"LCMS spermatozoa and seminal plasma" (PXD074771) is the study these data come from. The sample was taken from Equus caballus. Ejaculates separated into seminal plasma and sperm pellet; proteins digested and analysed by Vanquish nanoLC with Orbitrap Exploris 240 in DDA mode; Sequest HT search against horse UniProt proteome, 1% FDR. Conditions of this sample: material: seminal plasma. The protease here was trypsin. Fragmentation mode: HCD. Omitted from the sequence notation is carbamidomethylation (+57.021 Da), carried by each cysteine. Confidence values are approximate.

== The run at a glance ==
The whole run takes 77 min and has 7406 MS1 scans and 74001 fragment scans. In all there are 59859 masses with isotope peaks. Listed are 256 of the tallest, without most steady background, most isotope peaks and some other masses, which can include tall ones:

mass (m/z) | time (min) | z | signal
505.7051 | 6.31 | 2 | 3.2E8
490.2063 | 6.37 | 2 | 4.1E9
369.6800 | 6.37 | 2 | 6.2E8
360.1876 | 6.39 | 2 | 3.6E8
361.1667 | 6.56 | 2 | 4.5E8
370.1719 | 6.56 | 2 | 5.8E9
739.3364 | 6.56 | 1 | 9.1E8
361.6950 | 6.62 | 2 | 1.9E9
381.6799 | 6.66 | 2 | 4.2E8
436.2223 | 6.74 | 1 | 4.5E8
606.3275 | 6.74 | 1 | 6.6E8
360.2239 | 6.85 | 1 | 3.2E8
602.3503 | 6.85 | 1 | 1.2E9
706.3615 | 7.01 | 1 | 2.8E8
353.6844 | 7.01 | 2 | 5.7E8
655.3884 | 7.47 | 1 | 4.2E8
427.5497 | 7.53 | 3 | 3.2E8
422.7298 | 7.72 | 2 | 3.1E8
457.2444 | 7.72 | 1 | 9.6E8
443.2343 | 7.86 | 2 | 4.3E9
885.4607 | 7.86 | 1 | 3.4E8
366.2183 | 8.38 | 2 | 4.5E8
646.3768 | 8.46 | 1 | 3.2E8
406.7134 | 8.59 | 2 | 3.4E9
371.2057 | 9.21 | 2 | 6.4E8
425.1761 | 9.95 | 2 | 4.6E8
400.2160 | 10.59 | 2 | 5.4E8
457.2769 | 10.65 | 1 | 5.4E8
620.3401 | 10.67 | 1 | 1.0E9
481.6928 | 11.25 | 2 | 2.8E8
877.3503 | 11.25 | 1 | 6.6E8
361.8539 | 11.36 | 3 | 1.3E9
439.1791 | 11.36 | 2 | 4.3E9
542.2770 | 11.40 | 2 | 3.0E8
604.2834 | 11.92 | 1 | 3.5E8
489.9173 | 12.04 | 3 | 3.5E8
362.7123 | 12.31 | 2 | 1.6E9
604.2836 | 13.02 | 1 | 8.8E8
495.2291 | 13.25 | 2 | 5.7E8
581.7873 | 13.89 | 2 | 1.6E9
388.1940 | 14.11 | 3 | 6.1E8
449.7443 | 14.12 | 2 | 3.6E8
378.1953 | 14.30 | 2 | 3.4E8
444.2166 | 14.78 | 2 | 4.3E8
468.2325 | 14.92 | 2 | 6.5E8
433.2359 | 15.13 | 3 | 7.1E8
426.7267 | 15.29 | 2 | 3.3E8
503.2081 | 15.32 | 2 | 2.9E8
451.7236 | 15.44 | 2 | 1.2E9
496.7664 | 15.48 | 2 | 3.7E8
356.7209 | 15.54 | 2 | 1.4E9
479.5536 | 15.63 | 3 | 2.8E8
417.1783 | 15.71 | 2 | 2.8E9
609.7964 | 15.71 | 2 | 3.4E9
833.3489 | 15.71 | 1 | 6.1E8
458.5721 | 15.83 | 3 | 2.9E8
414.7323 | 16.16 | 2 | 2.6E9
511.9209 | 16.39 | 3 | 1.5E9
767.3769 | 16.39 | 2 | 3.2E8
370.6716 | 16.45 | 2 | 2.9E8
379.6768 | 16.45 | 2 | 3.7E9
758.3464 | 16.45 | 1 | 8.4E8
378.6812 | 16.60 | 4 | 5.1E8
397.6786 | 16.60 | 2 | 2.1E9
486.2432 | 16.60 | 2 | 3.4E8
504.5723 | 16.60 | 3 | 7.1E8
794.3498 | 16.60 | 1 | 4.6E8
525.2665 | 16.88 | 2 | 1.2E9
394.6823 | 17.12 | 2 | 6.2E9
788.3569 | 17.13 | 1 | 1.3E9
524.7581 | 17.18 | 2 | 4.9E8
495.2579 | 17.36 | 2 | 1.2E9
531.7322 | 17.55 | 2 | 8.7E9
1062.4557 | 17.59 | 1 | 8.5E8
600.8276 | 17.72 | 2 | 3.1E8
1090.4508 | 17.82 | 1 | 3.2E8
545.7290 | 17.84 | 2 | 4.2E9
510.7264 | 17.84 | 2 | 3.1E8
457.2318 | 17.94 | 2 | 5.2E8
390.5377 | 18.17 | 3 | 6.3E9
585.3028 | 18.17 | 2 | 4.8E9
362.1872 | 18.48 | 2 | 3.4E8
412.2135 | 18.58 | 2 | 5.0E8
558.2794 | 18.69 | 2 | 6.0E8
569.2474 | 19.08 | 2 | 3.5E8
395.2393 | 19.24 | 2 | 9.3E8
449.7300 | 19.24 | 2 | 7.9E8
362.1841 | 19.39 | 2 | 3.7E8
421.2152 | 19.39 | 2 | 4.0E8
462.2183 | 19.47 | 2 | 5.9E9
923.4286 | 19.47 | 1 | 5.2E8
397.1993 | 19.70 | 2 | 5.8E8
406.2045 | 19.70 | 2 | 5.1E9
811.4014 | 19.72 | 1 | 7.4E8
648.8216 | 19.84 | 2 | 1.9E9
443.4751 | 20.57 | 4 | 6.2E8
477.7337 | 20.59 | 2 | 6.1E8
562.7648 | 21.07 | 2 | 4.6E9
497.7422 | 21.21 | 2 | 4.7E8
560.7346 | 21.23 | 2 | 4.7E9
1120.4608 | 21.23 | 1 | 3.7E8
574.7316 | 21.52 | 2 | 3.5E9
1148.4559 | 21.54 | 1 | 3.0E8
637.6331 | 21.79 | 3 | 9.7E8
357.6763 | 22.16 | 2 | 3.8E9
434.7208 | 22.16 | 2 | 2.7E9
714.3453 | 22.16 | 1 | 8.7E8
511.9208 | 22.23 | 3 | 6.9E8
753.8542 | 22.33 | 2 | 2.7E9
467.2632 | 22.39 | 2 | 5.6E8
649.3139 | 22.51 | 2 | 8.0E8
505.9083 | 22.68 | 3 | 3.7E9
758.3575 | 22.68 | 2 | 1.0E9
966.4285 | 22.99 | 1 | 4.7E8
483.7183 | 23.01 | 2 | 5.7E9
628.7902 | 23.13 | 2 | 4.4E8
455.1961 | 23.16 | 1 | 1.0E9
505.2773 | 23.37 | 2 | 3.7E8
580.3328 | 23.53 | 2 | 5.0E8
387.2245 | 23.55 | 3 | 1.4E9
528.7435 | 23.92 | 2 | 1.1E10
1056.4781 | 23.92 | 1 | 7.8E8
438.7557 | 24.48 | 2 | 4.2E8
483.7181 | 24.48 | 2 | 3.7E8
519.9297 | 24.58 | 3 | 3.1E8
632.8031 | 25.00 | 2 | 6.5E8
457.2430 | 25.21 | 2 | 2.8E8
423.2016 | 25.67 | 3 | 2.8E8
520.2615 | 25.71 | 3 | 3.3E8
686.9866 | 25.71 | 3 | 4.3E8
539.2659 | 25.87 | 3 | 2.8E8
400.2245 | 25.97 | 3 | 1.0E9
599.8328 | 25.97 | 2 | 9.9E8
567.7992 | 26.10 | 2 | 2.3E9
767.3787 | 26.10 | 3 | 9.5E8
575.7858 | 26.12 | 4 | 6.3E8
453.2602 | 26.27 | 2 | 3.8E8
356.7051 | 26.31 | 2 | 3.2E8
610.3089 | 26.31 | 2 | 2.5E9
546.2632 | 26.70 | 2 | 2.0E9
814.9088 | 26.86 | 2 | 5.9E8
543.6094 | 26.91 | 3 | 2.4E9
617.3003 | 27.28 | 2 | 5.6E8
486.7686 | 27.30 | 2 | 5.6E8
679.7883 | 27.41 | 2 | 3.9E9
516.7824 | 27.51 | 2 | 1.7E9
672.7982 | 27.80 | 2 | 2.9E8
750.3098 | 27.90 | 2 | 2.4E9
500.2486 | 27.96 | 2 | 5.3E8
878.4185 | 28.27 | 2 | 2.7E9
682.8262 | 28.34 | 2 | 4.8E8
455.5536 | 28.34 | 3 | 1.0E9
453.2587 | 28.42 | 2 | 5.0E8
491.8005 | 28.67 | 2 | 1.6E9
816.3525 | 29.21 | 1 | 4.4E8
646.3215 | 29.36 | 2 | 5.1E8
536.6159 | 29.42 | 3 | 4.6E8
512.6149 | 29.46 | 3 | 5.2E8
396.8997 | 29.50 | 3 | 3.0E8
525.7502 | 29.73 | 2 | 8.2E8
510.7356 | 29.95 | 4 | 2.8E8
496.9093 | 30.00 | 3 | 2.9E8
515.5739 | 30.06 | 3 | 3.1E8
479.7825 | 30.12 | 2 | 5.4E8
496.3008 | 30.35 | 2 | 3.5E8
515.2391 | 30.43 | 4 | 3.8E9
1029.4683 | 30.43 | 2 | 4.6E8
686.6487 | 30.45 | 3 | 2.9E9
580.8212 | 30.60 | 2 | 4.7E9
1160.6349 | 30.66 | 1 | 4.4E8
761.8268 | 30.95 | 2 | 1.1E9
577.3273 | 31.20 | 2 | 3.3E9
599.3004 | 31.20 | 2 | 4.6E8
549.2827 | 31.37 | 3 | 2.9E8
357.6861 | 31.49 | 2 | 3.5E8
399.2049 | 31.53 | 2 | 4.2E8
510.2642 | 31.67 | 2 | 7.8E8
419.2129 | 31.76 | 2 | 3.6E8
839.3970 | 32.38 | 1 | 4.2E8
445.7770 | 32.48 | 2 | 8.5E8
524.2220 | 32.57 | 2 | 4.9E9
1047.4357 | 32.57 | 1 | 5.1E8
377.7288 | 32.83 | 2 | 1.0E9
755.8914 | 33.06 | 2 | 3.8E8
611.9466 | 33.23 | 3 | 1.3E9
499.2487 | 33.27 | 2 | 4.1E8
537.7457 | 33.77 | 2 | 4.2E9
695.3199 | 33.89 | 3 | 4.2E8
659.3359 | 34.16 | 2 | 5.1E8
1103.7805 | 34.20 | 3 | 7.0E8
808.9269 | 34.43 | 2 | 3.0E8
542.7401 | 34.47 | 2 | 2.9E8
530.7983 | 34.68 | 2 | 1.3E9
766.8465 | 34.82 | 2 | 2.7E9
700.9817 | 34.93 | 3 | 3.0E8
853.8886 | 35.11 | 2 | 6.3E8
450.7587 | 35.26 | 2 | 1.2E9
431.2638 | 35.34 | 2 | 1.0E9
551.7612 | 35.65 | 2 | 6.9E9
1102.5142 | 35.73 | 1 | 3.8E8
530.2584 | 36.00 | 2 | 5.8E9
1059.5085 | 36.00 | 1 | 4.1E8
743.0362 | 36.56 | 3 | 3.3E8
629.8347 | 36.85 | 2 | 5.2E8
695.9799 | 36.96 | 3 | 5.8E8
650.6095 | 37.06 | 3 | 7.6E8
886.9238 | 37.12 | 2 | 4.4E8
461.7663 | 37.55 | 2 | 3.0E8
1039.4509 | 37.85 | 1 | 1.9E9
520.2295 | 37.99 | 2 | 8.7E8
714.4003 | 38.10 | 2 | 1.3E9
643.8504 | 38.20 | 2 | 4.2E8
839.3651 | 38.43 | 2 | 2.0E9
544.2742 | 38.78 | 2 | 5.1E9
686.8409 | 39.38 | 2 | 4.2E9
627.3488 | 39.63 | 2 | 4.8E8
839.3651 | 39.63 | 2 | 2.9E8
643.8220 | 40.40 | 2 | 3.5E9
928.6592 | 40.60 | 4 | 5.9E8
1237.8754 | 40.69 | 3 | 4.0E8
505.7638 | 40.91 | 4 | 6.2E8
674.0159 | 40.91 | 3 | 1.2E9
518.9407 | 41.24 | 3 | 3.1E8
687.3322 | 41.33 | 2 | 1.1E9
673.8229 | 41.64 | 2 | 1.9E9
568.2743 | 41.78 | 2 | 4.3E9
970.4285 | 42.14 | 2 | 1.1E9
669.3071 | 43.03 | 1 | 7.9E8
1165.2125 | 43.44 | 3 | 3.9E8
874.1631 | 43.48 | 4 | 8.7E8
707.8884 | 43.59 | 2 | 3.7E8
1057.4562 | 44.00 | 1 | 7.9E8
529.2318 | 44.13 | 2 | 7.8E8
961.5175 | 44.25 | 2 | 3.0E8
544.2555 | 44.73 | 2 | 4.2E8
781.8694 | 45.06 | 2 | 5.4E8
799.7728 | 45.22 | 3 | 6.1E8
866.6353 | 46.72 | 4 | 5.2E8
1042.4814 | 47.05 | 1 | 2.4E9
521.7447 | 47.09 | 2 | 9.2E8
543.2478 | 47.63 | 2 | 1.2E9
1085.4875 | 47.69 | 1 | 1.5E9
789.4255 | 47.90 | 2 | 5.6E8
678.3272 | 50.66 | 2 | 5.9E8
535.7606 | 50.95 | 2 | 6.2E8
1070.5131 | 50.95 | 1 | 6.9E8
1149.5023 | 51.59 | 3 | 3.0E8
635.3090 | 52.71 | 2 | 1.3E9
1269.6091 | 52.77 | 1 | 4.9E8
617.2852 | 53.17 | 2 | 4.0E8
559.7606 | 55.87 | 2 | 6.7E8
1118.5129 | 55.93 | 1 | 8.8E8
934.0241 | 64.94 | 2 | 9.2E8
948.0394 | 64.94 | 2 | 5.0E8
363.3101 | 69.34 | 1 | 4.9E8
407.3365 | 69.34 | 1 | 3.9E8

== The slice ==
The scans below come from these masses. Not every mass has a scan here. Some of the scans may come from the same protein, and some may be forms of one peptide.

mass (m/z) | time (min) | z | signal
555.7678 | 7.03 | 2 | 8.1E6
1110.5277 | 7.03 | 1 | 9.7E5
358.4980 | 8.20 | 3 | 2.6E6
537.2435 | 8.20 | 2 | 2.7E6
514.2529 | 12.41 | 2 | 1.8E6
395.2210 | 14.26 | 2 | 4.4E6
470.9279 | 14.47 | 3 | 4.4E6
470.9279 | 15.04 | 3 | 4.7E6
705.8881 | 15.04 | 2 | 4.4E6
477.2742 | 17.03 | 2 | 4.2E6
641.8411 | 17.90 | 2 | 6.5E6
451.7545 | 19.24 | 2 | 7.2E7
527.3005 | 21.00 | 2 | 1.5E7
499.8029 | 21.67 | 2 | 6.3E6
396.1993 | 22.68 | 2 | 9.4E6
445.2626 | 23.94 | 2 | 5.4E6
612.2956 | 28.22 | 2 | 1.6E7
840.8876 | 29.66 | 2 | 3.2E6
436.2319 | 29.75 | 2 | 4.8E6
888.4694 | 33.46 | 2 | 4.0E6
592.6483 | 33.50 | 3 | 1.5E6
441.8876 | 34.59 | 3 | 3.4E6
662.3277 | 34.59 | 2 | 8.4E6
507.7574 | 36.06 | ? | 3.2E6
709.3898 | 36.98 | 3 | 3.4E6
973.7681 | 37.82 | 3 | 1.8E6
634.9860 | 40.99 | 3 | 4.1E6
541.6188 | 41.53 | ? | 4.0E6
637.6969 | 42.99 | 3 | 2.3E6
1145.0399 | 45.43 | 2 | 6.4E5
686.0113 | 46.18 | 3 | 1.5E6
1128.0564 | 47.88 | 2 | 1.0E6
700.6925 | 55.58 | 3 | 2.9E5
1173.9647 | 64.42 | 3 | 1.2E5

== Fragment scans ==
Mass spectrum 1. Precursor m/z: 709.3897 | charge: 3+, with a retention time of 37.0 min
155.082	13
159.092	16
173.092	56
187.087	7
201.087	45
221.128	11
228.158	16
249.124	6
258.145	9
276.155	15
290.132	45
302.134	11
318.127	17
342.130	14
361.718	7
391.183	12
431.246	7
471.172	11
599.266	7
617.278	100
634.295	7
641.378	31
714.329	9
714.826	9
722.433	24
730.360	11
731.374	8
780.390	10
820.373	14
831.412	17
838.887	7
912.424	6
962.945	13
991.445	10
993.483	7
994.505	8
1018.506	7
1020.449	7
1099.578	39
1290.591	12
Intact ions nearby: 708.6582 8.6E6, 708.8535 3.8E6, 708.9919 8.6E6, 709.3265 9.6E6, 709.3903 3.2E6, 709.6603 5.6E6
Suggested sequence: LLQVLHADSGPCLPHLLSR
Confidence: toss-up, 60%
Also possible: anything else (toss-up, 40%)
Protein: Serpin family F member 2 (SERPINF2, A0A9L0TER8), if the peptide is right
Ion assignments: {"361.718": "y6^2", "722.433": "y6", "780.390": "y14^2"}
Probably mixed in: AETFTFHADICTLPEDEK (3+, m/z 708.66): b2 201.087, y2 276.155, b3 302.134, y3 391.183, y5 617.278, y6 730.360, y7 831.412, y8 991.445, b9 1020.449, y11 1290.591

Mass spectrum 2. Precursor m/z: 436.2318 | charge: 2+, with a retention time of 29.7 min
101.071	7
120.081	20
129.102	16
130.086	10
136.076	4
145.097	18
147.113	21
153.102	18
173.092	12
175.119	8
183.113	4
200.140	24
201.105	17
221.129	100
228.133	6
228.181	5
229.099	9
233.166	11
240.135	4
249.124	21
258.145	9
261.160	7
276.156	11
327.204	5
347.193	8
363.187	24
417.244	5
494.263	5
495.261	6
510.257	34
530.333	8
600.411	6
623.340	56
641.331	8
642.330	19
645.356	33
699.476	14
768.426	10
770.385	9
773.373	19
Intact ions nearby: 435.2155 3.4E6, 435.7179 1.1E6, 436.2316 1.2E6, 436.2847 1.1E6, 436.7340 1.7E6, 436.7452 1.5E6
Suggested sequence: TFIFSEK
Confidence: near certain, 99%
Also possible: none
Protein: Sortilin-related receptor (SORL1, A0A3Q2H916)
Ion assignments: {"120.081": "imm. F", "129.102": "y1-18", "130.086": "y1-17", "147.113": "y1", "221.129": "a2", "233.166": "internal-FI-28", "249.124": "b2", "258.145": "y2-18", "261.160": "internal-FI", "276.156": "y2", "363.187": "y3", "495.261": "internal-FIFS", "510.257": "y4", "623.340": "y5"}

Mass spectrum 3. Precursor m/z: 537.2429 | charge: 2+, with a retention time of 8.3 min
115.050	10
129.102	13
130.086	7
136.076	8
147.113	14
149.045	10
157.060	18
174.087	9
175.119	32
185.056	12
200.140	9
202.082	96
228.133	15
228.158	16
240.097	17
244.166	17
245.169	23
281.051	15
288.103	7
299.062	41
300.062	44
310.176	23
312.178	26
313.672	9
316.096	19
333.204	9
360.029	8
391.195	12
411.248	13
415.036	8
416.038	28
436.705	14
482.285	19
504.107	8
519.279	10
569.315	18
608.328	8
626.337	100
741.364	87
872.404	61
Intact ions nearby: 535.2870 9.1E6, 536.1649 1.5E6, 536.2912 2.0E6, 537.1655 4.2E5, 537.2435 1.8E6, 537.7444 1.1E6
Suggested sequence: SNMDGSAVHR
Confidence: near certain, 99%
Also possible: none
Protein: Sortilin-related receptor (SORL1, A0A3Q2H916)
Ion assignments: {"174.087": "a2", "175.119": "y1", "185.056": "b2-17", "202.082": "b2", "312.178": "y2", "313.672": "y6^2", "316.096": "b3-17", "411.248": "y3", "436.705": "y8^2", "482.285": "y4", "569.315": "y5", "608.328": "y6-18", "626.337": "y6", "741.364": "y7", "872.404": "y8"}

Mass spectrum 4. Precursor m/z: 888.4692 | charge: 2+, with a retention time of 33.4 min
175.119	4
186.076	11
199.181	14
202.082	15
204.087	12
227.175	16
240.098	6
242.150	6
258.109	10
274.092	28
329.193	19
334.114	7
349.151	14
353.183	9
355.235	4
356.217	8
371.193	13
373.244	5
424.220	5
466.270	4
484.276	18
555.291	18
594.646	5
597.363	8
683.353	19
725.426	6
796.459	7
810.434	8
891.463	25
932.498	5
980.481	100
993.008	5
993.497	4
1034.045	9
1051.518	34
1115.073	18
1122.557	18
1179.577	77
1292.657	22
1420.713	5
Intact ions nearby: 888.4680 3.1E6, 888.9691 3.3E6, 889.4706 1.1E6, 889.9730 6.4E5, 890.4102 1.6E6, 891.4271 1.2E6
Suggested sequence: LLEQLGAAPAEGAPEPGR
Confidence: near certain, 99%
Also possible: none
Protein: Solute carrier family 39 member 8 (SLC39A8, F6RL66)
Ion assignments: {"175.119": "y1", "199.181": "a2", "227.175": "b2", "240.098": "internal-EQ-18", "242.150": "internal-QL", "258.109": "internal-EQ", "329.193": "y3", "353.183": "internal-LEQ-18", "356.217": "b3", "371.193": "internal-LEQ", "466.270": "b4-18", "484.276": "b4", "555.291": "y5", "597.363": "b5", "683.353": "y7", "725.426": "b7", "796.459": "b8", "980.481": "y10", "1051.518": "y11", "1122.557": "y12", "1179.577": "y13", "1292.657": "y14", "1420.713": "y15"}

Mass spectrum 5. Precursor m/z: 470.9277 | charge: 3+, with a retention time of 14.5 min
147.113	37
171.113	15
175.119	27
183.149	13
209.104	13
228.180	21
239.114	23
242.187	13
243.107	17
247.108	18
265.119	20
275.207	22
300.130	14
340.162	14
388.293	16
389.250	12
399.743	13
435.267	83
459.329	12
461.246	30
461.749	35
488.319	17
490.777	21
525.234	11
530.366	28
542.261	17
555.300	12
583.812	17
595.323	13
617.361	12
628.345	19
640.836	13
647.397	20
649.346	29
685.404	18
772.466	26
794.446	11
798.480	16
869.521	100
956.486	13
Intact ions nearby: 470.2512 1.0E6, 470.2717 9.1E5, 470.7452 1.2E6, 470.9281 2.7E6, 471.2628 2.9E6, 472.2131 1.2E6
Suggested sequence: LGNQEPGGQAALKK
Confidence: near certain, 99%
Also possible: none
Protein: Serpin family F member 2 (SERPINF2, A0A9L0TER8)
Ion assignments: {"147.113": "y1", "171.113": "b2", "242.187": "internal-LK", "243.107": "internal-NQ", "275.207": "y2", "300.130": "internal-GNQ", "340.162": "internal-PGGQ", "388.293": "y3", "435.267": "y9^2", "459.329": "y4", "490.777": "y10-18^2", "525.234": "b5-17", "530.366": "y5", "542.261": "b5", "555.300": "y11-17^2", "640.836": "y13-17^2", "649.346": "y13^2", "772.466": "y8", "869.521": "y9"}

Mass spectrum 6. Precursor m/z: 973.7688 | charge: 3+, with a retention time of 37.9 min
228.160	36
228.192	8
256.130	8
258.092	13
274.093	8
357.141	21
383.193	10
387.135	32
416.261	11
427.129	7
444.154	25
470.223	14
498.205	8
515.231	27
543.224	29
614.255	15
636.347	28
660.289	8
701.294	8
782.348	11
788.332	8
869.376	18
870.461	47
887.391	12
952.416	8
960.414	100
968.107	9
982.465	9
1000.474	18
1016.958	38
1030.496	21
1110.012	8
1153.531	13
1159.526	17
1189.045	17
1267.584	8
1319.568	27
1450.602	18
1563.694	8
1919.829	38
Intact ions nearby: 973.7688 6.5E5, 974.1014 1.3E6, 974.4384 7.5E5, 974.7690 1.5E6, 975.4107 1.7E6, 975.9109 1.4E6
Suggested sequence: CPEGVASSVLPSGDLMCECPHGYQLR
Confidence: near certain, 99%
Also possible: none
Protein: Sortilin-related receptor (SORL1, A0A3Q2H916)
Ion assignments: {"258.092": "b2", "357.141": "internal-PSGD", "383.193": "internal-PEGV", "387.135": "b3", "416.261": "y3", "444.154": "b4", "470.223": "internal-PSGDL", "515.231": "a5", "543.224": "b5", "614.255": "b6", "636.347": "y5", "660.289": "y10^2", "701.294": "b7", "782.348": "y12^2", "788.332": "b8", "869.376": "b9-18", "870.461": "y7", "887.391": "b9", "960.414": "y16^2", "968.107": "precursor-17^3", "982.465": "b10-18", "1000.474": "b10", "1016.958": "y17^2", "1030.496": "y8", "1110.012": "y19^2", "1153.531": "y20^2", "1159.526": "y9", "1189.045": "y21^2", "1319.568": "y10", "1450.602": "y11", "1563.694": "y12", "1919.829": "y16"}

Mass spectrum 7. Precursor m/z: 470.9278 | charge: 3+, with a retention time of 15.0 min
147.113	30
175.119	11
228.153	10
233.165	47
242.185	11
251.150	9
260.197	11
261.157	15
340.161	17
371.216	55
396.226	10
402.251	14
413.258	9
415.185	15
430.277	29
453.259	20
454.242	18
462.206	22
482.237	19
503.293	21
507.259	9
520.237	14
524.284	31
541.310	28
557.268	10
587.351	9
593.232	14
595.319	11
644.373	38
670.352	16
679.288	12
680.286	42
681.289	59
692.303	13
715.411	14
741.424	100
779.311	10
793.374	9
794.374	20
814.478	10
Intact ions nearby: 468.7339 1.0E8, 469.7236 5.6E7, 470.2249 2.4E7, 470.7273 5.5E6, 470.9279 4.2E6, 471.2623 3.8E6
Suggested sequence: KLGNQEPGGQAALK
Confidence: near certain, 99%
Also possible: none
Protein: Serpin family F member 2 (SERPINF2, A0A9L0TER8)
Ion assignments: {"147.113": "y1", "242.185": "b2", "260.197": "y2", "340.161": "internal-PGGQ", "371.216": "y8^2", "396.226": "b4-17", "482.237": "internal-PGGQAA", "524.284": "b5-17", "541.310": "b5", "587.351": "y6", "644.373": "y7", "670.352": "b6", "741.424": "y8"}

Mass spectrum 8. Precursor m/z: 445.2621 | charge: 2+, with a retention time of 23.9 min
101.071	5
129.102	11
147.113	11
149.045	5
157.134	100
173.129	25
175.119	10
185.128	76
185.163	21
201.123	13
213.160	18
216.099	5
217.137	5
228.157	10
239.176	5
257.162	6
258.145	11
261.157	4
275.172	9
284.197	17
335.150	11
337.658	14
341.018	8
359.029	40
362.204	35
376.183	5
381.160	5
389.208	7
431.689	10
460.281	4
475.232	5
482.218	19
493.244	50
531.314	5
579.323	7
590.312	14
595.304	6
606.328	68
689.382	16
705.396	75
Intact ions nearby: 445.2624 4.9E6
Suggested sequence: ALVLMSQK
Confidence: near certain, 99%
Also possible: none
Protein: Sortilin-related receptor (SORL1, A0A3Q2H916)
Ion assignments: {"101.071": "imm. Q", "129.102": "y1-18", "147.113": "y1", "157.134": "a2", "185.128": "b2", "185.163": "internal-LV-28", "213.160": "internal-LV", "216.099": "internal-SQ", "257.162": "y2-18", "258.145": "y2-17", "275.172": "y2", "284.197": "b3", "362.204": "y3", "475.232": "y4-18", "493.244": "y4", "606.328": "y5", "705.396": "y6"}

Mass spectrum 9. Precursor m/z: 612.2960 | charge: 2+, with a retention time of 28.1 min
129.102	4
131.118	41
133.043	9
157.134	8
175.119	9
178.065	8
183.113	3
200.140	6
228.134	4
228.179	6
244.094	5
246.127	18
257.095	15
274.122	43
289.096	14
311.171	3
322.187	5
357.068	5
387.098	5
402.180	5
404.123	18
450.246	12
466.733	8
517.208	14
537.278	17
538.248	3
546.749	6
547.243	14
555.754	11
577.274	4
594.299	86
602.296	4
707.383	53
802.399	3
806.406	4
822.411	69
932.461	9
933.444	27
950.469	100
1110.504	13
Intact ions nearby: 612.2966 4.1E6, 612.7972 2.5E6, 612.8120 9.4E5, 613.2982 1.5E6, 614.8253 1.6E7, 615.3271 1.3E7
Suggested sequence: LCQDLGSGAFR
Confidence: near certain, 99%
Also possible: none
Protein: Serpin family F member 2 (SERPINF2, A0A9L0TER8)
Ion assignments: {"133.043": "imm. C(cam)", "175.119": "y1", "244.094": "internal-QD", "246.127": "a2", "274.122": "b2", "289.096": "internal-CQ", "322.187": "y2", "402.180": "b3", "404.123": "internal-CQD", "450.246": "y4", "466.733": "y9-18^2", "517.208": "b4", "537.278": "y5", "546.749": "y10-18^2", "547.243": "y10-17^2", "555.754": "y10^2", "577.274": "y6-17", "594.299": "y6", "707.383": "y7", "822.411": "y8", "932.461": "y9-18", "933.444": "y9-17", "950.469": "y9", "1110.504": "y10"}

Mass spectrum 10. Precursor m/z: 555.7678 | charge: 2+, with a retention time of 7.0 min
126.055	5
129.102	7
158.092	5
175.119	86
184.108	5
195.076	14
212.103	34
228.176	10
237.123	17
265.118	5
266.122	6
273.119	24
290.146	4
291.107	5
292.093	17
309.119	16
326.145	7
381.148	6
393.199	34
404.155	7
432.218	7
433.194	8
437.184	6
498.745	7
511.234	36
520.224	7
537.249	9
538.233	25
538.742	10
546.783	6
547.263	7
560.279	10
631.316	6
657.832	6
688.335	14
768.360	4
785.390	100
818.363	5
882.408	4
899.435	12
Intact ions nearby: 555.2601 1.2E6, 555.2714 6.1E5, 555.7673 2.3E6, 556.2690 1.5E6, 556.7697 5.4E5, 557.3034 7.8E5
Suggested sequence: NPNPGAQQER
Confidence: near certain, 99%
Also possible: none
Protein: Serpin family F member 2 (SERPINF2, A0A9L0TER8)
Ion assignments: {"158.092": "y1-17", "175.119": "y1", "184.108": "a2", "195.076": "b2-17", "212.103": "b2", "309.119": "b3-17", "326.145": "b3", "393.199": "y7^2", "432.218": "y3", "498.745": "y9^2", "560.279": "y4", "631.316": "y5", "688.335": "y6", "768.360": "y7-17", "785.390": "y7", "882.408": "y8-17", "899.435": "y8"}

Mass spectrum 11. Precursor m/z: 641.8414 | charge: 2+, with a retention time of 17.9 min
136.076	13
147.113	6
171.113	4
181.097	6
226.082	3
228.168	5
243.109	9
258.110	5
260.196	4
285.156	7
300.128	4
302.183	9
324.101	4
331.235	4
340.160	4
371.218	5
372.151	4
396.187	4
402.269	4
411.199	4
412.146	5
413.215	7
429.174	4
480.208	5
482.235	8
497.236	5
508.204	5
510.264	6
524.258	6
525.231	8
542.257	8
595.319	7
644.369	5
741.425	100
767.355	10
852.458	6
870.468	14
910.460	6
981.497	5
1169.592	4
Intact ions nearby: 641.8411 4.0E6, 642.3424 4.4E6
Against scan 5, the neutral mass is about 128.09 Da lighter. The peaks in common include that scan's b2, b5 and y1. Moved by the same mass: scan 5's y3 to 260.196 (y2 here), y4 to 331.235 (y3 here), y5 to 402.269 (y4 here), y8 to 644.369 (y7 here), y9 to 741.425 (y8 here).
Suggested sequence: LGNQEPGGQAALK
Confidence: near certain, 99%
Also possible: none
Protein: Serpin family F member 2 (SERPINF2, A0A9L0TER8)
Ion assignments: {"147.113": "y1", "171.113": "b2", "243.109": "internal-NQ", "258.110": "internal-QE", "260.196": "y2", "285.156": "b3", "300.128": "internal-GNQ", "331.235": "y3", "340.160": "internal-PGGQ", "371.218": "y8^2", "372.151": "internal-NQE", "396.187": "b4-17", "402.269": "y4", "411.199": "internal-PGGQA", "413.215": "b4", "429.174": "internal-GNQE", "482.235": "internal-PGGQAA", "525.231": "b5-17", "542.257": "b5", "644.369": "y7", "741.425": "y8", "852.458": "y9-18", "870.468": "y9", "981.497": "y10-17", "1169.592": "y12"}

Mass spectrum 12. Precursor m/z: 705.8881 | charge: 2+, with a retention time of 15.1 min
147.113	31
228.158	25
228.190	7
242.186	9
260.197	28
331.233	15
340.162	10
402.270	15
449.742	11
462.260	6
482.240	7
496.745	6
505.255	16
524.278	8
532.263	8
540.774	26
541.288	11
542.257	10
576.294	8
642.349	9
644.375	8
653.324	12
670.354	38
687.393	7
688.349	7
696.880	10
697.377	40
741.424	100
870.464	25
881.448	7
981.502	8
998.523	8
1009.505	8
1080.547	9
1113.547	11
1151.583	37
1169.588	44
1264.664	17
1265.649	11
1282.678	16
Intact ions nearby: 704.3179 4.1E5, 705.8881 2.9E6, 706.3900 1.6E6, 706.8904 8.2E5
Same neutral mass as scan 7, in a different charge state and at about the same time. Shared peaks include scan 7's b2, b6, y1, y2, y7 and y8.
Suggested sequence: KLGNQEPGGQAALK
Confidence: near certain, 99%
Also possible: none
Protein: Serpin family F member 2 (SERPINF2, A0A9L0TER8)
Ion assignments: {"147.113": "y1", "242.186": "b2", "260.197": "y2", "331.233": "y3", "340.162": "internal-PGGQ", "402.270": "y4", "496.745": "b10-17^2", "505.255": "b10^2", "524.278": "b5-17", "532.263": "b11-17^2", "540.774": "b11^2", "576.294": "b12^2", "644.375": "y7", "653.324": "b6-17", "670.354": "b6", "696.880": "precursor-18^2", "697.377": "precursor-17^2", "741.424": "y8", "870.464": "y9", "881.448": "b9", "981.502": "y10-17", "998.523": "y10", "1009.505": "b10", "1080.547": "b11", "1151.583": "b12", "1169.588": "y12", "1264.664": "b13", "1265.649": "y13-17", "1282.678": "y13"}

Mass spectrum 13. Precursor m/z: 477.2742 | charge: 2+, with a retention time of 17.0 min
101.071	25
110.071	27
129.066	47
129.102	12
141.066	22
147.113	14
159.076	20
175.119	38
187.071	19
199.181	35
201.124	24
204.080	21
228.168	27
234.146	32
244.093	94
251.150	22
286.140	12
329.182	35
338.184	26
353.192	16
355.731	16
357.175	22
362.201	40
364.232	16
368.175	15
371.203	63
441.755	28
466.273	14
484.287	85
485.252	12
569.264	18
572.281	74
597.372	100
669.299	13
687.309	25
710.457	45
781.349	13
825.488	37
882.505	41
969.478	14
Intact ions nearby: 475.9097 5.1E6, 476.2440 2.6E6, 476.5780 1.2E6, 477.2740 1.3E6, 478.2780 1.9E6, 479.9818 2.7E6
Suggested sequence: AGDLLLHSK
Confidence: near certain, 99%
Also possible: none
Protein: Sortilin-related receptor (SORL1, A0A3Q2H916)
Ion assignments: {"101.071": "a2", "110.071": "imm. H", "129.066": "b2", "129.102": "y1-18", "147.113": "y1", "234.146": "y2", "244.093": "b3", "251.150": "internal-LH", "286.140": "internal-GDL", "329.182": "a4", "338.184": "internal-LHS", "353.192": "y3-18", "355.731": "y6^2", "357.175": "b4", "364.232": "internal-LLH", "371.203": "y3", "441.755": "y8^2", "466.273": "y4-18", "484.287": "y4", "597.372": "y5", "710.457": "y6", "825.488": "y7", "882.505": "y8"}

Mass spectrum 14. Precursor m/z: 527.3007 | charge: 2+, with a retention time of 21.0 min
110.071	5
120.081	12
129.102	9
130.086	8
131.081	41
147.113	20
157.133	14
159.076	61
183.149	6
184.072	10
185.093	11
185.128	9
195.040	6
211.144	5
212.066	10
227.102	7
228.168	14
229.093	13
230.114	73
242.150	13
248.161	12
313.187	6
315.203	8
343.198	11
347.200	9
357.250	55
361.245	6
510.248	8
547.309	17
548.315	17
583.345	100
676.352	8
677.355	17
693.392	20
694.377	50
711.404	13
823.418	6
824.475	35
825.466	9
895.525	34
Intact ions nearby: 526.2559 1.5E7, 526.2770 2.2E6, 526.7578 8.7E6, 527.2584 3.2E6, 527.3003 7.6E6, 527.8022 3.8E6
Suggested sequence: SAALQPEPIK
Confidence: near certain, 99%
Also possible: none
Protein: Sortilin-related receptor (SORL1, A0A3Q2H916)
Ion assignments: {"129.102": "y1-18", "130.086": "y1-17", "131.081": "a2", "147.113": "y1", "157.133": "internal-AL-28", "159.076": "b2", "183.149": "internal-PI-28", "185.128": "internal-AL", "211.144": "internal-PI", "227.102": "internal-PE", "230.114": "b3", "242.150": "internal-LQ", "313.187": "internal-ALQ", "315.203": "a4", "343.198": "b4", "347.200": "y6-18^2", "357.250": "y3", "583.345": "y5", "693.392": "y6-18", "694.377": "y6-17", "711.404": "y6", "895.525": "y8"}
Probably mixed in: NNFEGEITK (2+, m/z 526.26): b2 229.093, y2 248.161, y3 361.245, y5 547.309, y6 676.352, y7 823.418

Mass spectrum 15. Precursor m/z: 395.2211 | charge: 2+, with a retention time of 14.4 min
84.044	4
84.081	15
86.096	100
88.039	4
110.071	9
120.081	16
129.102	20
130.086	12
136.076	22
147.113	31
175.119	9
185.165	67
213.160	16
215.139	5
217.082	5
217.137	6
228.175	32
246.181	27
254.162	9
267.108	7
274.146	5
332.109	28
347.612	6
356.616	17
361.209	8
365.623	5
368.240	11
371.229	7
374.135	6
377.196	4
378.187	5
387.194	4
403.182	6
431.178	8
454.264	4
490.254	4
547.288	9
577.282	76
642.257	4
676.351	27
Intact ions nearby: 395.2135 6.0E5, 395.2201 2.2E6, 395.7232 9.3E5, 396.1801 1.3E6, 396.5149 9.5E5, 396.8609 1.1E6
Suggested sequence: LVSEDVK
Confidence: near certain, 99%
Also possible: none
Protein: Sortilin-related receptor (SORL1, A0A3Q2H916)
Ion assignments: {"84.044": "imm. E-18", "84.081": "imm. K-17", "86.096": "imm. L/I", "88.039": "imm. D", "129.102": "y1-18", "130.086": "y1-17", "147.113": "y1", "185.165": "a2", "213.160": "b2", "217.082": "internal-SE", "246.181": "y2", "332.109": "internal-SED", "361.209": "y3", "431.178": "internal-VSED", "490.254": "y4", "577.282": "y5", "676.351": "y6"}

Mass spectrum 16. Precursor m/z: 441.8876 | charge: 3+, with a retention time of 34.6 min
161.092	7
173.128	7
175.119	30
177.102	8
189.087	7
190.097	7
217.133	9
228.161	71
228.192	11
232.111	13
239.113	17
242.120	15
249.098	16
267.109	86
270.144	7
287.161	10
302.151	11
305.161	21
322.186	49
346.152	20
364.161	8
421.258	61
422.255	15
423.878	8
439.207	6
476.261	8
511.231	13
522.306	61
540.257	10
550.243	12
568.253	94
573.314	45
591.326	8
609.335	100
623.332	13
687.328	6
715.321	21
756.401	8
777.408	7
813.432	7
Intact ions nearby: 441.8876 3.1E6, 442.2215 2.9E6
Suggested sequence: HEPFGFSTVFR
Confidence: near certain, 99%
Also possible: none
Protein: Sortilin-related receptor (SORL1, A0A3Q2H916)
Ion assignments: {"161.092": "internal-ST-28", "175.119": "y1", "189.087": "internal-ST", "239.113": "a2", "249.098": "b2-18", "267.109": "b2", "302.151": "internal-PFG", "305.161": "y2-17", "322.186": "y2", "346.152": "b3-18", "364.161": "b3", "421.258": "y3", "511.231": "b4", "522.306": "y4", "540.257": "a5", "550.243": "b5-18", "568.253": "b5", "591.326": "y5-18", "609.335": "y5", "687.328": "a6", "715.321": "b6", "756.401": "y6", "813.432": "y7"}

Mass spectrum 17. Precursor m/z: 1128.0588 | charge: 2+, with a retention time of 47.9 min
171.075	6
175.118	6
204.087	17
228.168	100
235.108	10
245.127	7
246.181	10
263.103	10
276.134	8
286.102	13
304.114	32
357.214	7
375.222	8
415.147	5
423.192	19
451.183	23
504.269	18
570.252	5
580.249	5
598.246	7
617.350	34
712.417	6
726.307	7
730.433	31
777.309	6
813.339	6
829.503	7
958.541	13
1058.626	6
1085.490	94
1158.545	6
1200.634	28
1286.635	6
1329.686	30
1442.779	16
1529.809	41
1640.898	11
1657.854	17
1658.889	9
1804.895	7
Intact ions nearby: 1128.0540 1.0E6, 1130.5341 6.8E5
Suggested sequence: STDFFQSLENQEVILEEVK
Confidence: near certain, 99%
Also possible: none
Protein: Sortilin-related receptor (SORL1, A0A3Q2H916)
Ion assignments: {"171.075": "b2-18", "228.168": "y2-18", "235.108": "internal-DF-28", "246.181": "y2", "263.103": "internal-DF", "276.134": "internal-FQ", "286.102": "b3-18", "304.114": "b3", "357.214": "y3-18", "375.222": "y3", "451.183": "b4", "504.269": "y4", "570.252": "a5", "580.249": "b5-18", "598.246": "b5", "617.350": "y5", "712.417": "y6-18", "726.307": "b6", "730.433": "y6", "813.339": "b7", "829.503": "y7", "958.541": "y8", "1200.634": "y10", "1329.686": "y11", "1442.779": "y12", "1529.809": "y13", "1657.854": "y14"}

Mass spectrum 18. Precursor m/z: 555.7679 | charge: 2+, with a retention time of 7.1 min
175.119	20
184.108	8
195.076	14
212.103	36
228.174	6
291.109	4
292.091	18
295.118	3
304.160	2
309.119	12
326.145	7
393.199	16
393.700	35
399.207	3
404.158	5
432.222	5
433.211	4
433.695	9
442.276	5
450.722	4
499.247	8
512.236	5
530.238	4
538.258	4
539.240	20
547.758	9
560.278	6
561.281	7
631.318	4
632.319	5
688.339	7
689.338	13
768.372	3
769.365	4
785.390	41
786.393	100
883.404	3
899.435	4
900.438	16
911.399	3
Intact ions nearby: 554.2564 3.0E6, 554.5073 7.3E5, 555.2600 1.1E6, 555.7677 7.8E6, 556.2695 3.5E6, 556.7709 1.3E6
Same precursor as scan 10 and at about the same time. Recurring here: that scan's y1, y3, y4, y5, y6, y7, y7^2 and y8.
Suggested sequence: NPNPGAQQER
Confidence: near certain, 99%
Also possible: none
Protein: Serpin family F member 2 (SERPINF2, A0A9L0TER8)
Ion assignments: {"175.119": "y1", "184.108": "a2", "195.076": "b2-17", "212.103": "b2", "304.160": "y2", "309.119": "b3-17", "326.145": "b3", "393.199": "y7^2", "432.222": "y3", "560.278": "y4", "631.318": "y5", "688.339": "y6", "785.390": "y7", "899.435": "y8"}

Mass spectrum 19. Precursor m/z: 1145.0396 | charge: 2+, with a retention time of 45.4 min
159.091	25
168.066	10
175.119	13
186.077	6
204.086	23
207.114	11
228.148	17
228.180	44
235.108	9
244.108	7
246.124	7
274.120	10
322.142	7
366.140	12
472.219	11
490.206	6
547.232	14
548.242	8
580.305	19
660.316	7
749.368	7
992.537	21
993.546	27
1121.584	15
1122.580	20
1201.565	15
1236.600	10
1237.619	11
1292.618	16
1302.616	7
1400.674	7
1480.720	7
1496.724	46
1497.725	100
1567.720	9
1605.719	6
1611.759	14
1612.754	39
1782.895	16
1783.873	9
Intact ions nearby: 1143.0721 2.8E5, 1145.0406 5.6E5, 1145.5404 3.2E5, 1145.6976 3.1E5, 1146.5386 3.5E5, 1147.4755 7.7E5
Suggested sequence: SFSWGIDPYDEPTTIYIER
Confidence: near certain, 99%
Also possible: none
Protein: Sortilin-related receptor (SORL1, A0A3Q2H916)
Ion assignments: {"159.091": "imm. W", "175.119": "y1", "207.114": "a2", "235.108": "b2", "322.142": "b3", "472.219": "internal-WGID", "490.206": "b4-18", "547.232": "b5-18", "580.305": "y4", "660.316": "b6-18", "992.537": "y8", "993.546": "y8+i", "1121.584": "y9", "1122.580": "y9+i", "1236.600": "y10", "1496.724": "y12", "1611.759": "y13"}

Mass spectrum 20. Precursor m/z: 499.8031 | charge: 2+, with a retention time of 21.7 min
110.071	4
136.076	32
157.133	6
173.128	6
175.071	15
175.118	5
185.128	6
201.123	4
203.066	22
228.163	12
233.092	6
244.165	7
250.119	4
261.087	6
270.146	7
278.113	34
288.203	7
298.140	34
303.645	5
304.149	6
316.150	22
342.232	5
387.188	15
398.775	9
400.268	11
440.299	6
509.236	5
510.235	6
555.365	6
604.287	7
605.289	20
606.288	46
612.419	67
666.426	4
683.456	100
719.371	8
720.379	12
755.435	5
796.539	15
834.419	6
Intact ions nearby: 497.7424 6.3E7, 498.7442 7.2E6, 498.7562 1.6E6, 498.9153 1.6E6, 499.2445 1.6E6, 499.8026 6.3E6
Suggested sequence: DSLALVRPK
Confidence: near certain, 99%
Also possible: none
Protein: Sortilin-related receptor (SORL1, A0A3Q2H916)
Ion assignments: {"157.133": "internal-LA-28", "173.128": "internal-SL-28", "175.071": "a2", "185.128": "internal-LA", "201.123": "internal-SL", "203.066": "b2", "244.165": "y2", "298.140": "b3-18", "316.150": "b3", "342.232": "y6^2", "387.188": "b4", "398.775": "y7^2", "400.268": "y3", "440.299": "internal-ALVR", "612.419": "y5", "666.426": "y6-17", "683.456": "y6", "755.435": "b7", "796.539": "y7"}

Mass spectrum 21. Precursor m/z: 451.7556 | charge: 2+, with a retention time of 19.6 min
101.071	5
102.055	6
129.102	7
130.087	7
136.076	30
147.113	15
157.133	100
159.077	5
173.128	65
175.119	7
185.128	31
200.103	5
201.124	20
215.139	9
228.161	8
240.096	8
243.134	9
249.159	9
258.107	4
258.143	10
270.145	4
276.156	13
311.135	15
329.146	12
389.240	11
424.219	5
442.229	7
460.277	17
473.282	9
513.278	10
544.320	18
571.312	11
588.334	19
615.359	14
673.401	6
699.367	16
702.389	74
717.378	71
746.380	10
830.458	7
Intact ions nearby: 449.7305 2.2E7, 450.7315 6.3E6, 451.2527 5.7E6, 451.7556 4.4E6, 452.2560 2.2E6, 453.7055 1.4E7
Suggested sequence: SLSAAQLGR
Confidence: very likely, 95%
Also possible: none
Protein: Solute carrier family 39 member 8 (SLC39A8, F6RL66)
Ion assignments: {"101.071": "imm. Q", "173.128": "a2", "175.119": "y1", "201.124": "b2", "270.145": "b3-18", "473.282": "y4", "544.320": "y5", "615.359": "y6", "702.389": "y7"}
Probably mixed in: ALEQALEK (2+, m/z 451.25): y1 147.113, b2 185.128, y2 276.156, y3 389.240, b4 442.229, y4 460.277, y5 588.334, y6 717.378, y7 830.458

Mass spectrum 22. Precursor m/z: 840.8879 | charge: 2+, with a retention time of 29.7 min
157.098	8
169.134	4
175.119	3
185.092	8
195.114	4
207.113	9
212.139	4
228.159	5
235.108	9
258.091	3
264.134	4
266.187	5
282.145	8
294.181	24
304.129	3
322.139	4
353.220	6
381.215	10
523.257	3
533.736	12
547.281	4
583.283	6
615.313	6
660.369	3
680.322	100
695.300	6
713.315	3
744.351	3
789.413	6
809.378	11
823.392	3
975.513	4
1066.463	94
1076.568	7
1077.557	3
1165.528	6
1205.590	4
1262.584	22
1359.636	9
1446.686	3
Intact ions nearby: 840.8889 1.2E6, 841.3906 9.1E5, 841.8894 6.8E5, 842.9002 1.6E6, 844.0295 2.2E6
Suggested sequence: AYSPPVPCPEGSTYR
Confidence: near certain, 99%
Also possible: none
Protein: Sortilin-related receptor (SORL1, A0A3Q2H916)
Ion assignments: {"157.098": "internal-SP-28", "175.119": "y1", "185.092": "internal-SP", "195.114": "internal-PP", "207.113": "a2", "235.108": "b2", "258.091": "internal-PC", "264.134": "internal-SPP-18", "282.145": "internal-SPP", "294.181": "internal-PPV", "304.129": "b3-18", "322.139": "b3", "381.215": "internal-SPPV", "533.736": "y9^2", "583.283": "y5", "615.313": "b6", "680.322": "y12^2", "695.300": "y6-17", "809.378": "y7", "1066.463": "y9", "1165.528": "y10", "1262.584": "y11", "1359.636": "y12"}

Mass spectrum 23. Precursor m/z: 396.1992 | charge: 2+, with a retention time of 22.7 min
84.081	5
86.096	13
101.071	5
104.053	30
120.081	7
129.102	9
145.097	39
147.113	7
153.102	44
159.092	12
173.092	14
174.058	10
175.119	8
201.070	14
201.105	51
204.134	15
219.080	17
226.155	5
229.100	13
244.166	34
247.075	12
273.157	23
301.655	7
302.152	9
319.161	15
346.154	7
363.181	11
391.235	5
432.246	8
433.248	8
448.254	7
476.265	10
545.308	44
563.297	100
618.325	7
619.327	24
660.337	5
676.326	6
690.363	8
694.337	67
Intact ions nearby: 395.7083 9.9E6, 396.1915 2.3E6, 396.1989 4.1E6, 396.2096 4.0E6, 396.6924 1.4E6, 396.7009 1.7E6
Suggested sequence: PMSLMGR
Confidence: near certain, 99%
Also possible: none
Protein: Serpin family F member 2 (SERPINF2, A0A9L0TER8)
Ion assignments: {"86.096": "imm. L/I", "104.053": "imm. M", "175.119": "y1", "201.070": "internal-MS-18", "201.105": "a2", "219.080": "internal-MS", "229.100": "b2", "302.152": "internal-LMG", "346.154": "y3-17", "363.181": "y3", "476.265": "y4", "563.297": "y5", "676.326": "y6-18", "694.337": "y6"}

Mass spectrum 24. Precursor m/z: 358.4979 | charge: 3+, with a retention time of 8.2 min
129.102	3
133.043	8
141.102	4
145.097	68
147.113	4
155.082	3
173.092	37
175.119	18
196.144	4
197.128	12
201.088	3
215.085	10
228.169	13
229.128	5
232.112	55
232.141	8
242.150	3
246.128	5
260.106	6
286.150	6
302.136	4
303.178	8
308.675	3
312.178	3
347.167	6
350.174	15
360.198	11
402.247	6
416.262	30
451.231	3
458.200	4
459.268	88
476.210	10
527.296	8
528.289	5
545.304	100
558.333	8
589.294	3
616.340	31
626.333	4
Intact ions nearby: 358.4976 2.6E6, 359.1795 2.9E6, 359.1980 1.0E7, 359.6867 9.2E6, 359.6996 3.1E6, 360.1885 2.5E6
Same neutral mass as scan 3, at another charge and at about the same time. Recurring here: scan 3's y1, y2 and y6.
Suggested sequence: SNMDGSAVHR
Confidence: toss-up, 60%
Also possible: anything else (toss-up, 40%)
Protein: Sortilin-related receptor (SORL1, A0A3Q2H916), if the peptide is right
Ion assignments: {"175.119": "y1", "312.178": "y2", "626.333": "y6"}

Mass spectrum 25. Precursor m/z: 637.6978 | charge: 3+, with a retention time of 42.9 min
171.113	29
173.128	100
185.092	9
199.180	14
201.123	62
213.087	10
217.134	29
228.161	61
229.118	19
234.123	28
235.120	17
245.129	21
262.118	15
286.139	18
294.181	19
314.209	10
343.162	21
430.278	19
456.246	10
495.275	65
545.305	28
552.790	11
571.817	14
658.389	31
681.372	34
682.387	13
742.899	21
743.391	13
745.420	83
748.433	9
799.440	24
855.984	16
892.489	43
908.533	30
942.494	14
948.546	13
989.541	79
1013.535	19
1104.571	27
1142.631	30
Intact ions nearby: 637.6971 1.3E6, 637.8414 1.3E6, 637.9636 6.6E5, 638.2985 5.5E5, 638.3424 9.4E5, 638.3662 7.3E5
Suggested sequence: SIILDNLPHPYAIAVFK
Confidence: very likely, 90%
Also possible: none
Protein: Sortilin-related receptor (SORL1, A0A3Q2H916)
Ion assignments: {"173.128": "a2", "201.123": "b2", "294.181": "y2", "314.209": "b3", "343.162": "internal-LDN", "456.246": "internal-ILDN", "571.817": "y10^2", "742.899": "y13^2", "799.440": "y14^2", "855.984": "y15^2", "908.533": "y8", "1142.631": "y10"}
Probably mixed in: GIDPFSLDALAR (2+, m/z 637.84): b2 171.113, b3 286.139, y4 430.278, y5 545.305, y6 658.389, y7 745.420, y8 892.489, y9 989.541, y10 1104.571

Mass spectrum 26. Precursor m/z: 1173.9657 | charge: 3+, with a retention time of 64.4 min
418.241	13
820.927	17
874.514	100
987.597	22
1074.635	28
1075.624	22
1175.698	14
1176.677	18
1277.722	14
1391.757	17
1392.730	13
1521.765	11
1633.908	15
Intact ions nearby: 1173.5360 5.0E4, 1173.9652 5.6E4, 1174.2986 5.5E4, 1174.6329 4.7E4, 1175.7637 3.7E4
Suggested sequence: MSLSSFIVNRPFLFFVLEDTTSLPLFVGSVR as its M+1 isotope
Confidence: toss-up, 60%
Also possible: anything else (toss-up, 40%)
Protein: Serpin family F member 2 (SERPINF2, A0A9L0TER8), if the peptide is right
Ion assignments: {"418.241": "y4", "874.514": "y8", "987.597": "y9", "1074.635": "y10", "1175.698": "y11", "1391.757": "y13", "1633.908": "y15"}

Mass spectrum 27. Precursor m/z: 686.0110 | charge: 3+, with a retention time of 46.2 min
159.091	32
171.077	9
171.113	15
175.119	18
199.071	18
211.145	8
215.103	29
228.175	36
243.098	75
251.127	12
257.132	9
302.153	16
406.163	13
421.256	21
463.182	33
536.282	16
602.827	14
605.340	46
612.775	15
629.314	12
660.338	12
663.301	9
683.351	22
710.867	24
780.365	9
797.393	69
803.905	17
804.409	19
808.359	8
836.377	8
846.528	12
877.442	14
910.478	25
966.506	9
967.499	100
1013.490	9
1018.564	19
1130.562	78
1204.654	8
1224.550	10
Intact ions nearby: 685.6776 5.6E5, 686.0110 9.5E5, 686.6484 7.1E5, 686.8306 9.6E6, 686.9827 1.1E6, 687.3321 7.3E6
Suggested sequence: GLMFWTDWGDLKPGIYR as its M+1 isotope
Confidence: near certain, 99%
Also possible: none
Protein: Sortilin-related receptor (SORL1, A0A3Q2H916)
Ion assignments: {"159.091": "imm. W", "171.113": "b2", "175.119": "y1", "302.153": "b3", "602.827": "y10^2", "605.340": "y5", "660.338": "y11^2", "710.867": "y12^2", "803.905": "y13^2", "804.409": "y13^2+i", "846.528": "y7", "877.442": "y14^2", "1018.564": "y9", "1204.654": "y10"}

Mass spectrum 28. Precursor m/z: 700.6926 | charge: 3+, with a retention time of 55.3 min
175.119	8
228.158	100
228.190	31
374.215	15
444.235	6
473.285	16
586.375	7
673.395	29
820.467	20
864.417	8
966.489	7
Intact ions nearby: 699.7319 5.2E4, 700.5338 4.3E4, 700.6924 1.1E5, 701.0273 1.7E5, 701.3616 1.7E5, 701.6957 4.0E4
Suggested sequence: LAQAMMAFSTDLFSLVAQR
Confidence: very likely, 90%
Also possible: none
Protein: Serpin family F member 2 (SERPINF2, A0A9L0TER8)
Ion assignments: {"175.119": "y1", "374.215": "y3", "473.285": "y4", "586.375": "y5", "673.395": "y6", "820.467": "y7", "864.417": "b8"}

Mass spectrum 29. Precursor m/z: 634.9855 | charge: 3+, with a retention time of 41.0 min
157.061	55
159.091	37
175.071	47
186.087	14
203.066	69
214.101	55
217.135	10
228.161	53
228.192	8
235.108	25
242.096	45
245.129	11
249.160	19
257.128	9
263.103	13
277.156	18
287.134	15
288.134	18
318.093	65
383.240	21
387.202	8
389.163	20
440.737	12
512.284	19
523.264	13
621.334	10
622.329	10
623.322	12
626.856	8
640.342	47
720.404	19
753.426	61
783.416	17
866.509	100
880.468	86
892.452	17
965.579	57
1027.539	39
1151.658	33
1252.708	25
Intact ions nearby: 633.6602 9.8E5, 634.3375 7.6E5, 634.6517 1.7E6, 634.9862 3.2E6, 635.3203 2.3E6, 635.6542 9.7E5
Suggested sequence: SDDFGQTWVLIQEHVK as its M+1 isotope
Confidence: near certain, 99%
Also possible: none
Protein: Sortilin-related receptor (SORL1, A0A3Q2H916)
Ion assignments: {"159.091": "imm. W", "175.071": "a2", "186.087": "internal-GQ", "203.066": "b2", "235.108": "internal-DF-28", "263.103": "internal-DF", "287.134": "internal-GQT", "288.134": "internal-TW", "318.093": "b3", "383.240": "y3", "387.202": "internal-TWV", "512.284": "y4", "622.329": "y5-18", "626.856": "y10^2", "640.342": "y5", "753.426": "y6", "866.509": "y7", "965.579": "y8", "1151.658": "y9", "1252.708": "y10"}

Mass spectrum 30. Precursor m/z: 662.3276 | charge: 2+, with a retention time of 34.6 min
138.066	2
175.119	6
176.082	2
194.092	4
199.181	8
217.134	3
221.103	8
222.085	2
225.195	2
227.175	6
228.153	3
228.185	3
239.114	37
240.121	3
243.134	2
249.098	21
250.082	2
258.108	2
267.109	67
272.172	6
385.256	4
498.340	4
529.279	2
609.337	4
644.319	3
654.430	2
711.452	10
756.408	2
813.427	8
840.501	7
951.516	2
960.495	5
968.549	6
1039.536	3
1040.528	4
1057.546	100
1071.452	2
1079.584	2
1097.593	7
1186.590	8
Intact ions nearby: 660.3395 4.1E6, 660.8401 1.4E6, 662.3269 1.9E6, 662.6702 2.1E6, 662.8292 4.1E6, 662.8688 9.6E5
The same neutral mass as scan 16, at another charge and at about the same time. The peaks in common include that scan's b2, y1, y5, y6 and y7.
Suggested sequence: HEPFGFSTVFR
Confidence: near certain, 99%
Also possible: none
Protein: Sortilin-related receptor (SORL1, A0A3Q2H916)
Ion assignments: {"175.119": "y1", "239.114": "a2", "249.098": "b2-18", "267.109": "b2", "529.279": "y9^2", "609.337": "y5", "756.408": "y6", "813.427": "y7", "960.495": "y8", "1039.536": "y9-18", "1040.528": "y9-17", "1057.546": "y9", "1186.590": "y10"}
Probably mixed in: ILEQEGGVLLPR (2+, m/z 662.39): b2 227.175, y2 272.172, y3 385.256, y4 498.340, y6 654.430, y7 711.452, y8 840.501, y9 968.549, y10 1097.593

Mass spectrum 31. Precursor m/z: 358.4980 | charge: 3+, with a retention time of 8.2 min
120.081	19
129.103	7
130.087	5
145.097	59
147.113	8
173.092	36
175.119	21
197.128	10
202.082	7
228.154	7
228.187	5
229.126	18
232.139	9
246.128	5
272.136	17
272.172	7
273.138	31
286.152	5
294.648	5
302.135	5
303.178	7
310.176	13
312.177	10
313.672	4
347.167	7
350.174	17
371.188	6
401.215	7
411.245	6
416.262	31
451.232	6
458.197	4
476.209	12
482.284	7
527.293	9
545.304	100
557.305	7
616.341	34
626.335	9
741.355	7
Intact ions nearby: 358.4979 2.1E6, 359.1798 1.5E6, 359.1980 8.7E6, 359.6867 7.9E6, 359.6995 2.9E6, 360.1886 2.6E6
The same neutral mass as scan 3, at another charge and at about the same time. Recurring here: scan 3's b2, y1, y2, y3, y4, y6, y6^2 and y7.
Suggested sequence: SNMDGSAVHR
Confidence: very likely, 90%
Also possible: none
Protein: Sortilin-related receptor (SORL1, A0A3Q2H916)
Ion assignments: {"175.119": "y1", "202.082": "b2", "312.177": "y2", "313.672": "y6^2", "371.188": "y7^2", "411.245": "y3", "482.284": "y4", "626.335": "y6", "741.355": "y7"}

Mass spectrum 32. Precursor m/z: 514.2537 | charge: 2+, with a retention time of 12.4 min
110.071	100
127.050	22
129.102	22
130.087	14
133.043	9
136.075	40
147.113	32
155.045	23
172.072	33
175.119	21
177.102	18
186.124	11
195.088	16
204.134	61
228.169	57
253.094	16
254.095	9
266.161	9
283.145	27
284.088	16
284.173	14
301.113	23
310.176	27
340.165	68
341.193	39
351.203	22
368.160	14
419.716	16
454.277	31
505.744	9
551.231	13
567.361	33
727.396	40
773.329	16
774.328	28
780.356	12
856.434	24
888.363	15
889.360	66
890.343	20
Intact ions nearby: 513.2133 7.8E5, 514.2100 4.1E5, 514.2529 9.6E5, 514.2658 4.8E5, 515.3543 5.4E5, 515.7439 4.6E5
Suggested sequence: GNECLLGHK
Confidence: near certain, 99%
Also possible: none
Protein: Sortilin-related receptor (SORL1, A0A3Q2H916)
Ion assignments: {"110.071": "imm. H", "129.102": "y1-18", "130.087": "y1-17", "133.043": "imm. C(cam)", "147.113": "y1", "155.045": "b2-17", "172.072": "b2", "195.088": "internal-GH", "266.161": "y2-18", "284.088": "b3-17", "284.173": "y2", "301.113": "b3", "341.193": "y3", "419.716": "y7-18^2", "454.277": "y4", "505.744": "precursor-17^2", "567.361": "y5", "727.396": "y6", "856.434": "y7"}

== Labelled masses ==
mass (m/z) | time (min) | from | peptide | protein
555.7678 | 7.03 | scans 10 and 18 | NPNPGAQQER | SERPINF2
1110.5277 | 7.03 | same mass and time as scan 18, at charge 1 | NPNPGAQQER | SERPINF2
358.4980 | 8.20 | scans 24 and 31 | SNMDGSAVHR | SORL1
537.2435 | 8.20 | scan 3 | SNMDGSAVHR | SORL1
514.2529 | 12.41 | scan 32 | GNECLLGHK | SORL1
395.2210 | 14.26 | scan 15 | LVSEDVK | SORL1
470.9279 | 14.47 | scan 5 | LGNQEPGGQAALKK | SERPINF2
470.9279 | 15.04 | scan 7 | KLGNQEPGGQAALK | SERPINF2
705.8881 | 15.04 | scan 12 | KLGNQEPGGQAALK | SERPINF2
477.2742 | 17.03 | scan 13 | AGDLLLHSK | SORL1
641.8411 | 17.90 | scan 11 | LGNQEPGGQAALK | SERPINF2
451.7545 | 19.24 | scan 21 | SLSAAQLGR | SLC39A8
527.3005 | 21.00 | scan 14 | SAALQPEPIK | SORL1
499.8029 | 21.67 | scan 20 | DSLALVRPK | SORL1
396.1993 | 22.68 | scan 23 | PMSLMGR | SERPINF2
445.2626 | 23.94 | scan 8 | ALVLMSQK | SORL1
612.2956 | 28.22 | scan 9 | LCQDLGSGAFR | SERPINF2
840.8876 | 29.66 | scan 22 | AYSPPVPCPEGSTYR | SORL1
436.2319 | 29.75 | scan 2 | TFIFSEK | SORL1
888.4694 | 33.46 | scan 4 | LLEQLGAAPAEGAPEPGR | SLC39A8
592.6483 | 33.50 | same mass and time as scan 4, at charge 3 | LLEQLGAAPAEGAPEPGR | SLC39A8
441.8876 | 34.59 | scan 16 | HEPFGFSTVFR | SORL1
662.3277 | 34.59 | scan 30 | HEPFGFSTVFR | SORL1
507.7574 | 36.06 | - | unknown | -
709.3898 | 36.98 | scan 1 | LLQVLHADSGPCLPHLLSR (uncertain) | SERPINF2, if the peptide is right
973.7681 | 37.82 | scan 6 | CPEGVASSVLPSGDLMCECPHGYQLR | SORL1
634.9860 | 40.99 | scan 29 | SDDFGQTWVLIQEHVK as its M+1 isotope | SORL1
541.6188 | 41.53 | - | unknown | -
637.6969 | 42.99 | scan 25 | SIILDNLPHPYAIAVFK | SORL1
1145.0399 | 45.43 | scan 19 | SFSWGIDPYDEPTTIYIER | SORL1
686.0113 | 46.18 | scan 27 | GLMFWTDWGDLKPGIYR as its M+1 isotope | SORL1
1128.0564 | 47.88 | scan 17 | STDFFQSLENQEVILEEVK | SORL1
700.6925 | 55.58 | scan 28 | LAQAMMAFSTDLFSLVAQR | SERPINF2
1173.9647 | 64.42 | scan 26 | MSLSSFIVNRPFLFFVLEDTTSLPLFVGSVR as its M+1 isotope (uncertain) | SERPINF2, if the peptide is right

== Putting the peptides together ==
- Scans 2, 3, 6, 8, 13, 14, 15, 16, 17, 19, 20, 22, 25, 27, 29, 30, 31 and 32: 16 peptides of Sortilin-related receptor (SORL1, A0A3Q2H916). These scans cover residues 79-88, 120-128, 203-211, 231-295, 570-576, 637-645, 706-720, 877-918, 951-967 and 1039-1064 of its 2206 residues. Scan 24 may belong here too.
- Scans 4 and 21: 2 peptides of Solute carrier family 39 member 8 (SLC39A8, F6RL66). These scans cover residues 42-68 of its 473 residues.
- Scans 5, 7, 9, 10, 11, 12, 18, 23 and 28: 7 peptides of Serpin family F member 2 (SERPINF2, A0A9L0TER8). These scans cover residues 115-129, 146-164, 215-225, 254-260 and 499-508 of its 555 residues. Scans 1 and 26 may belong here too.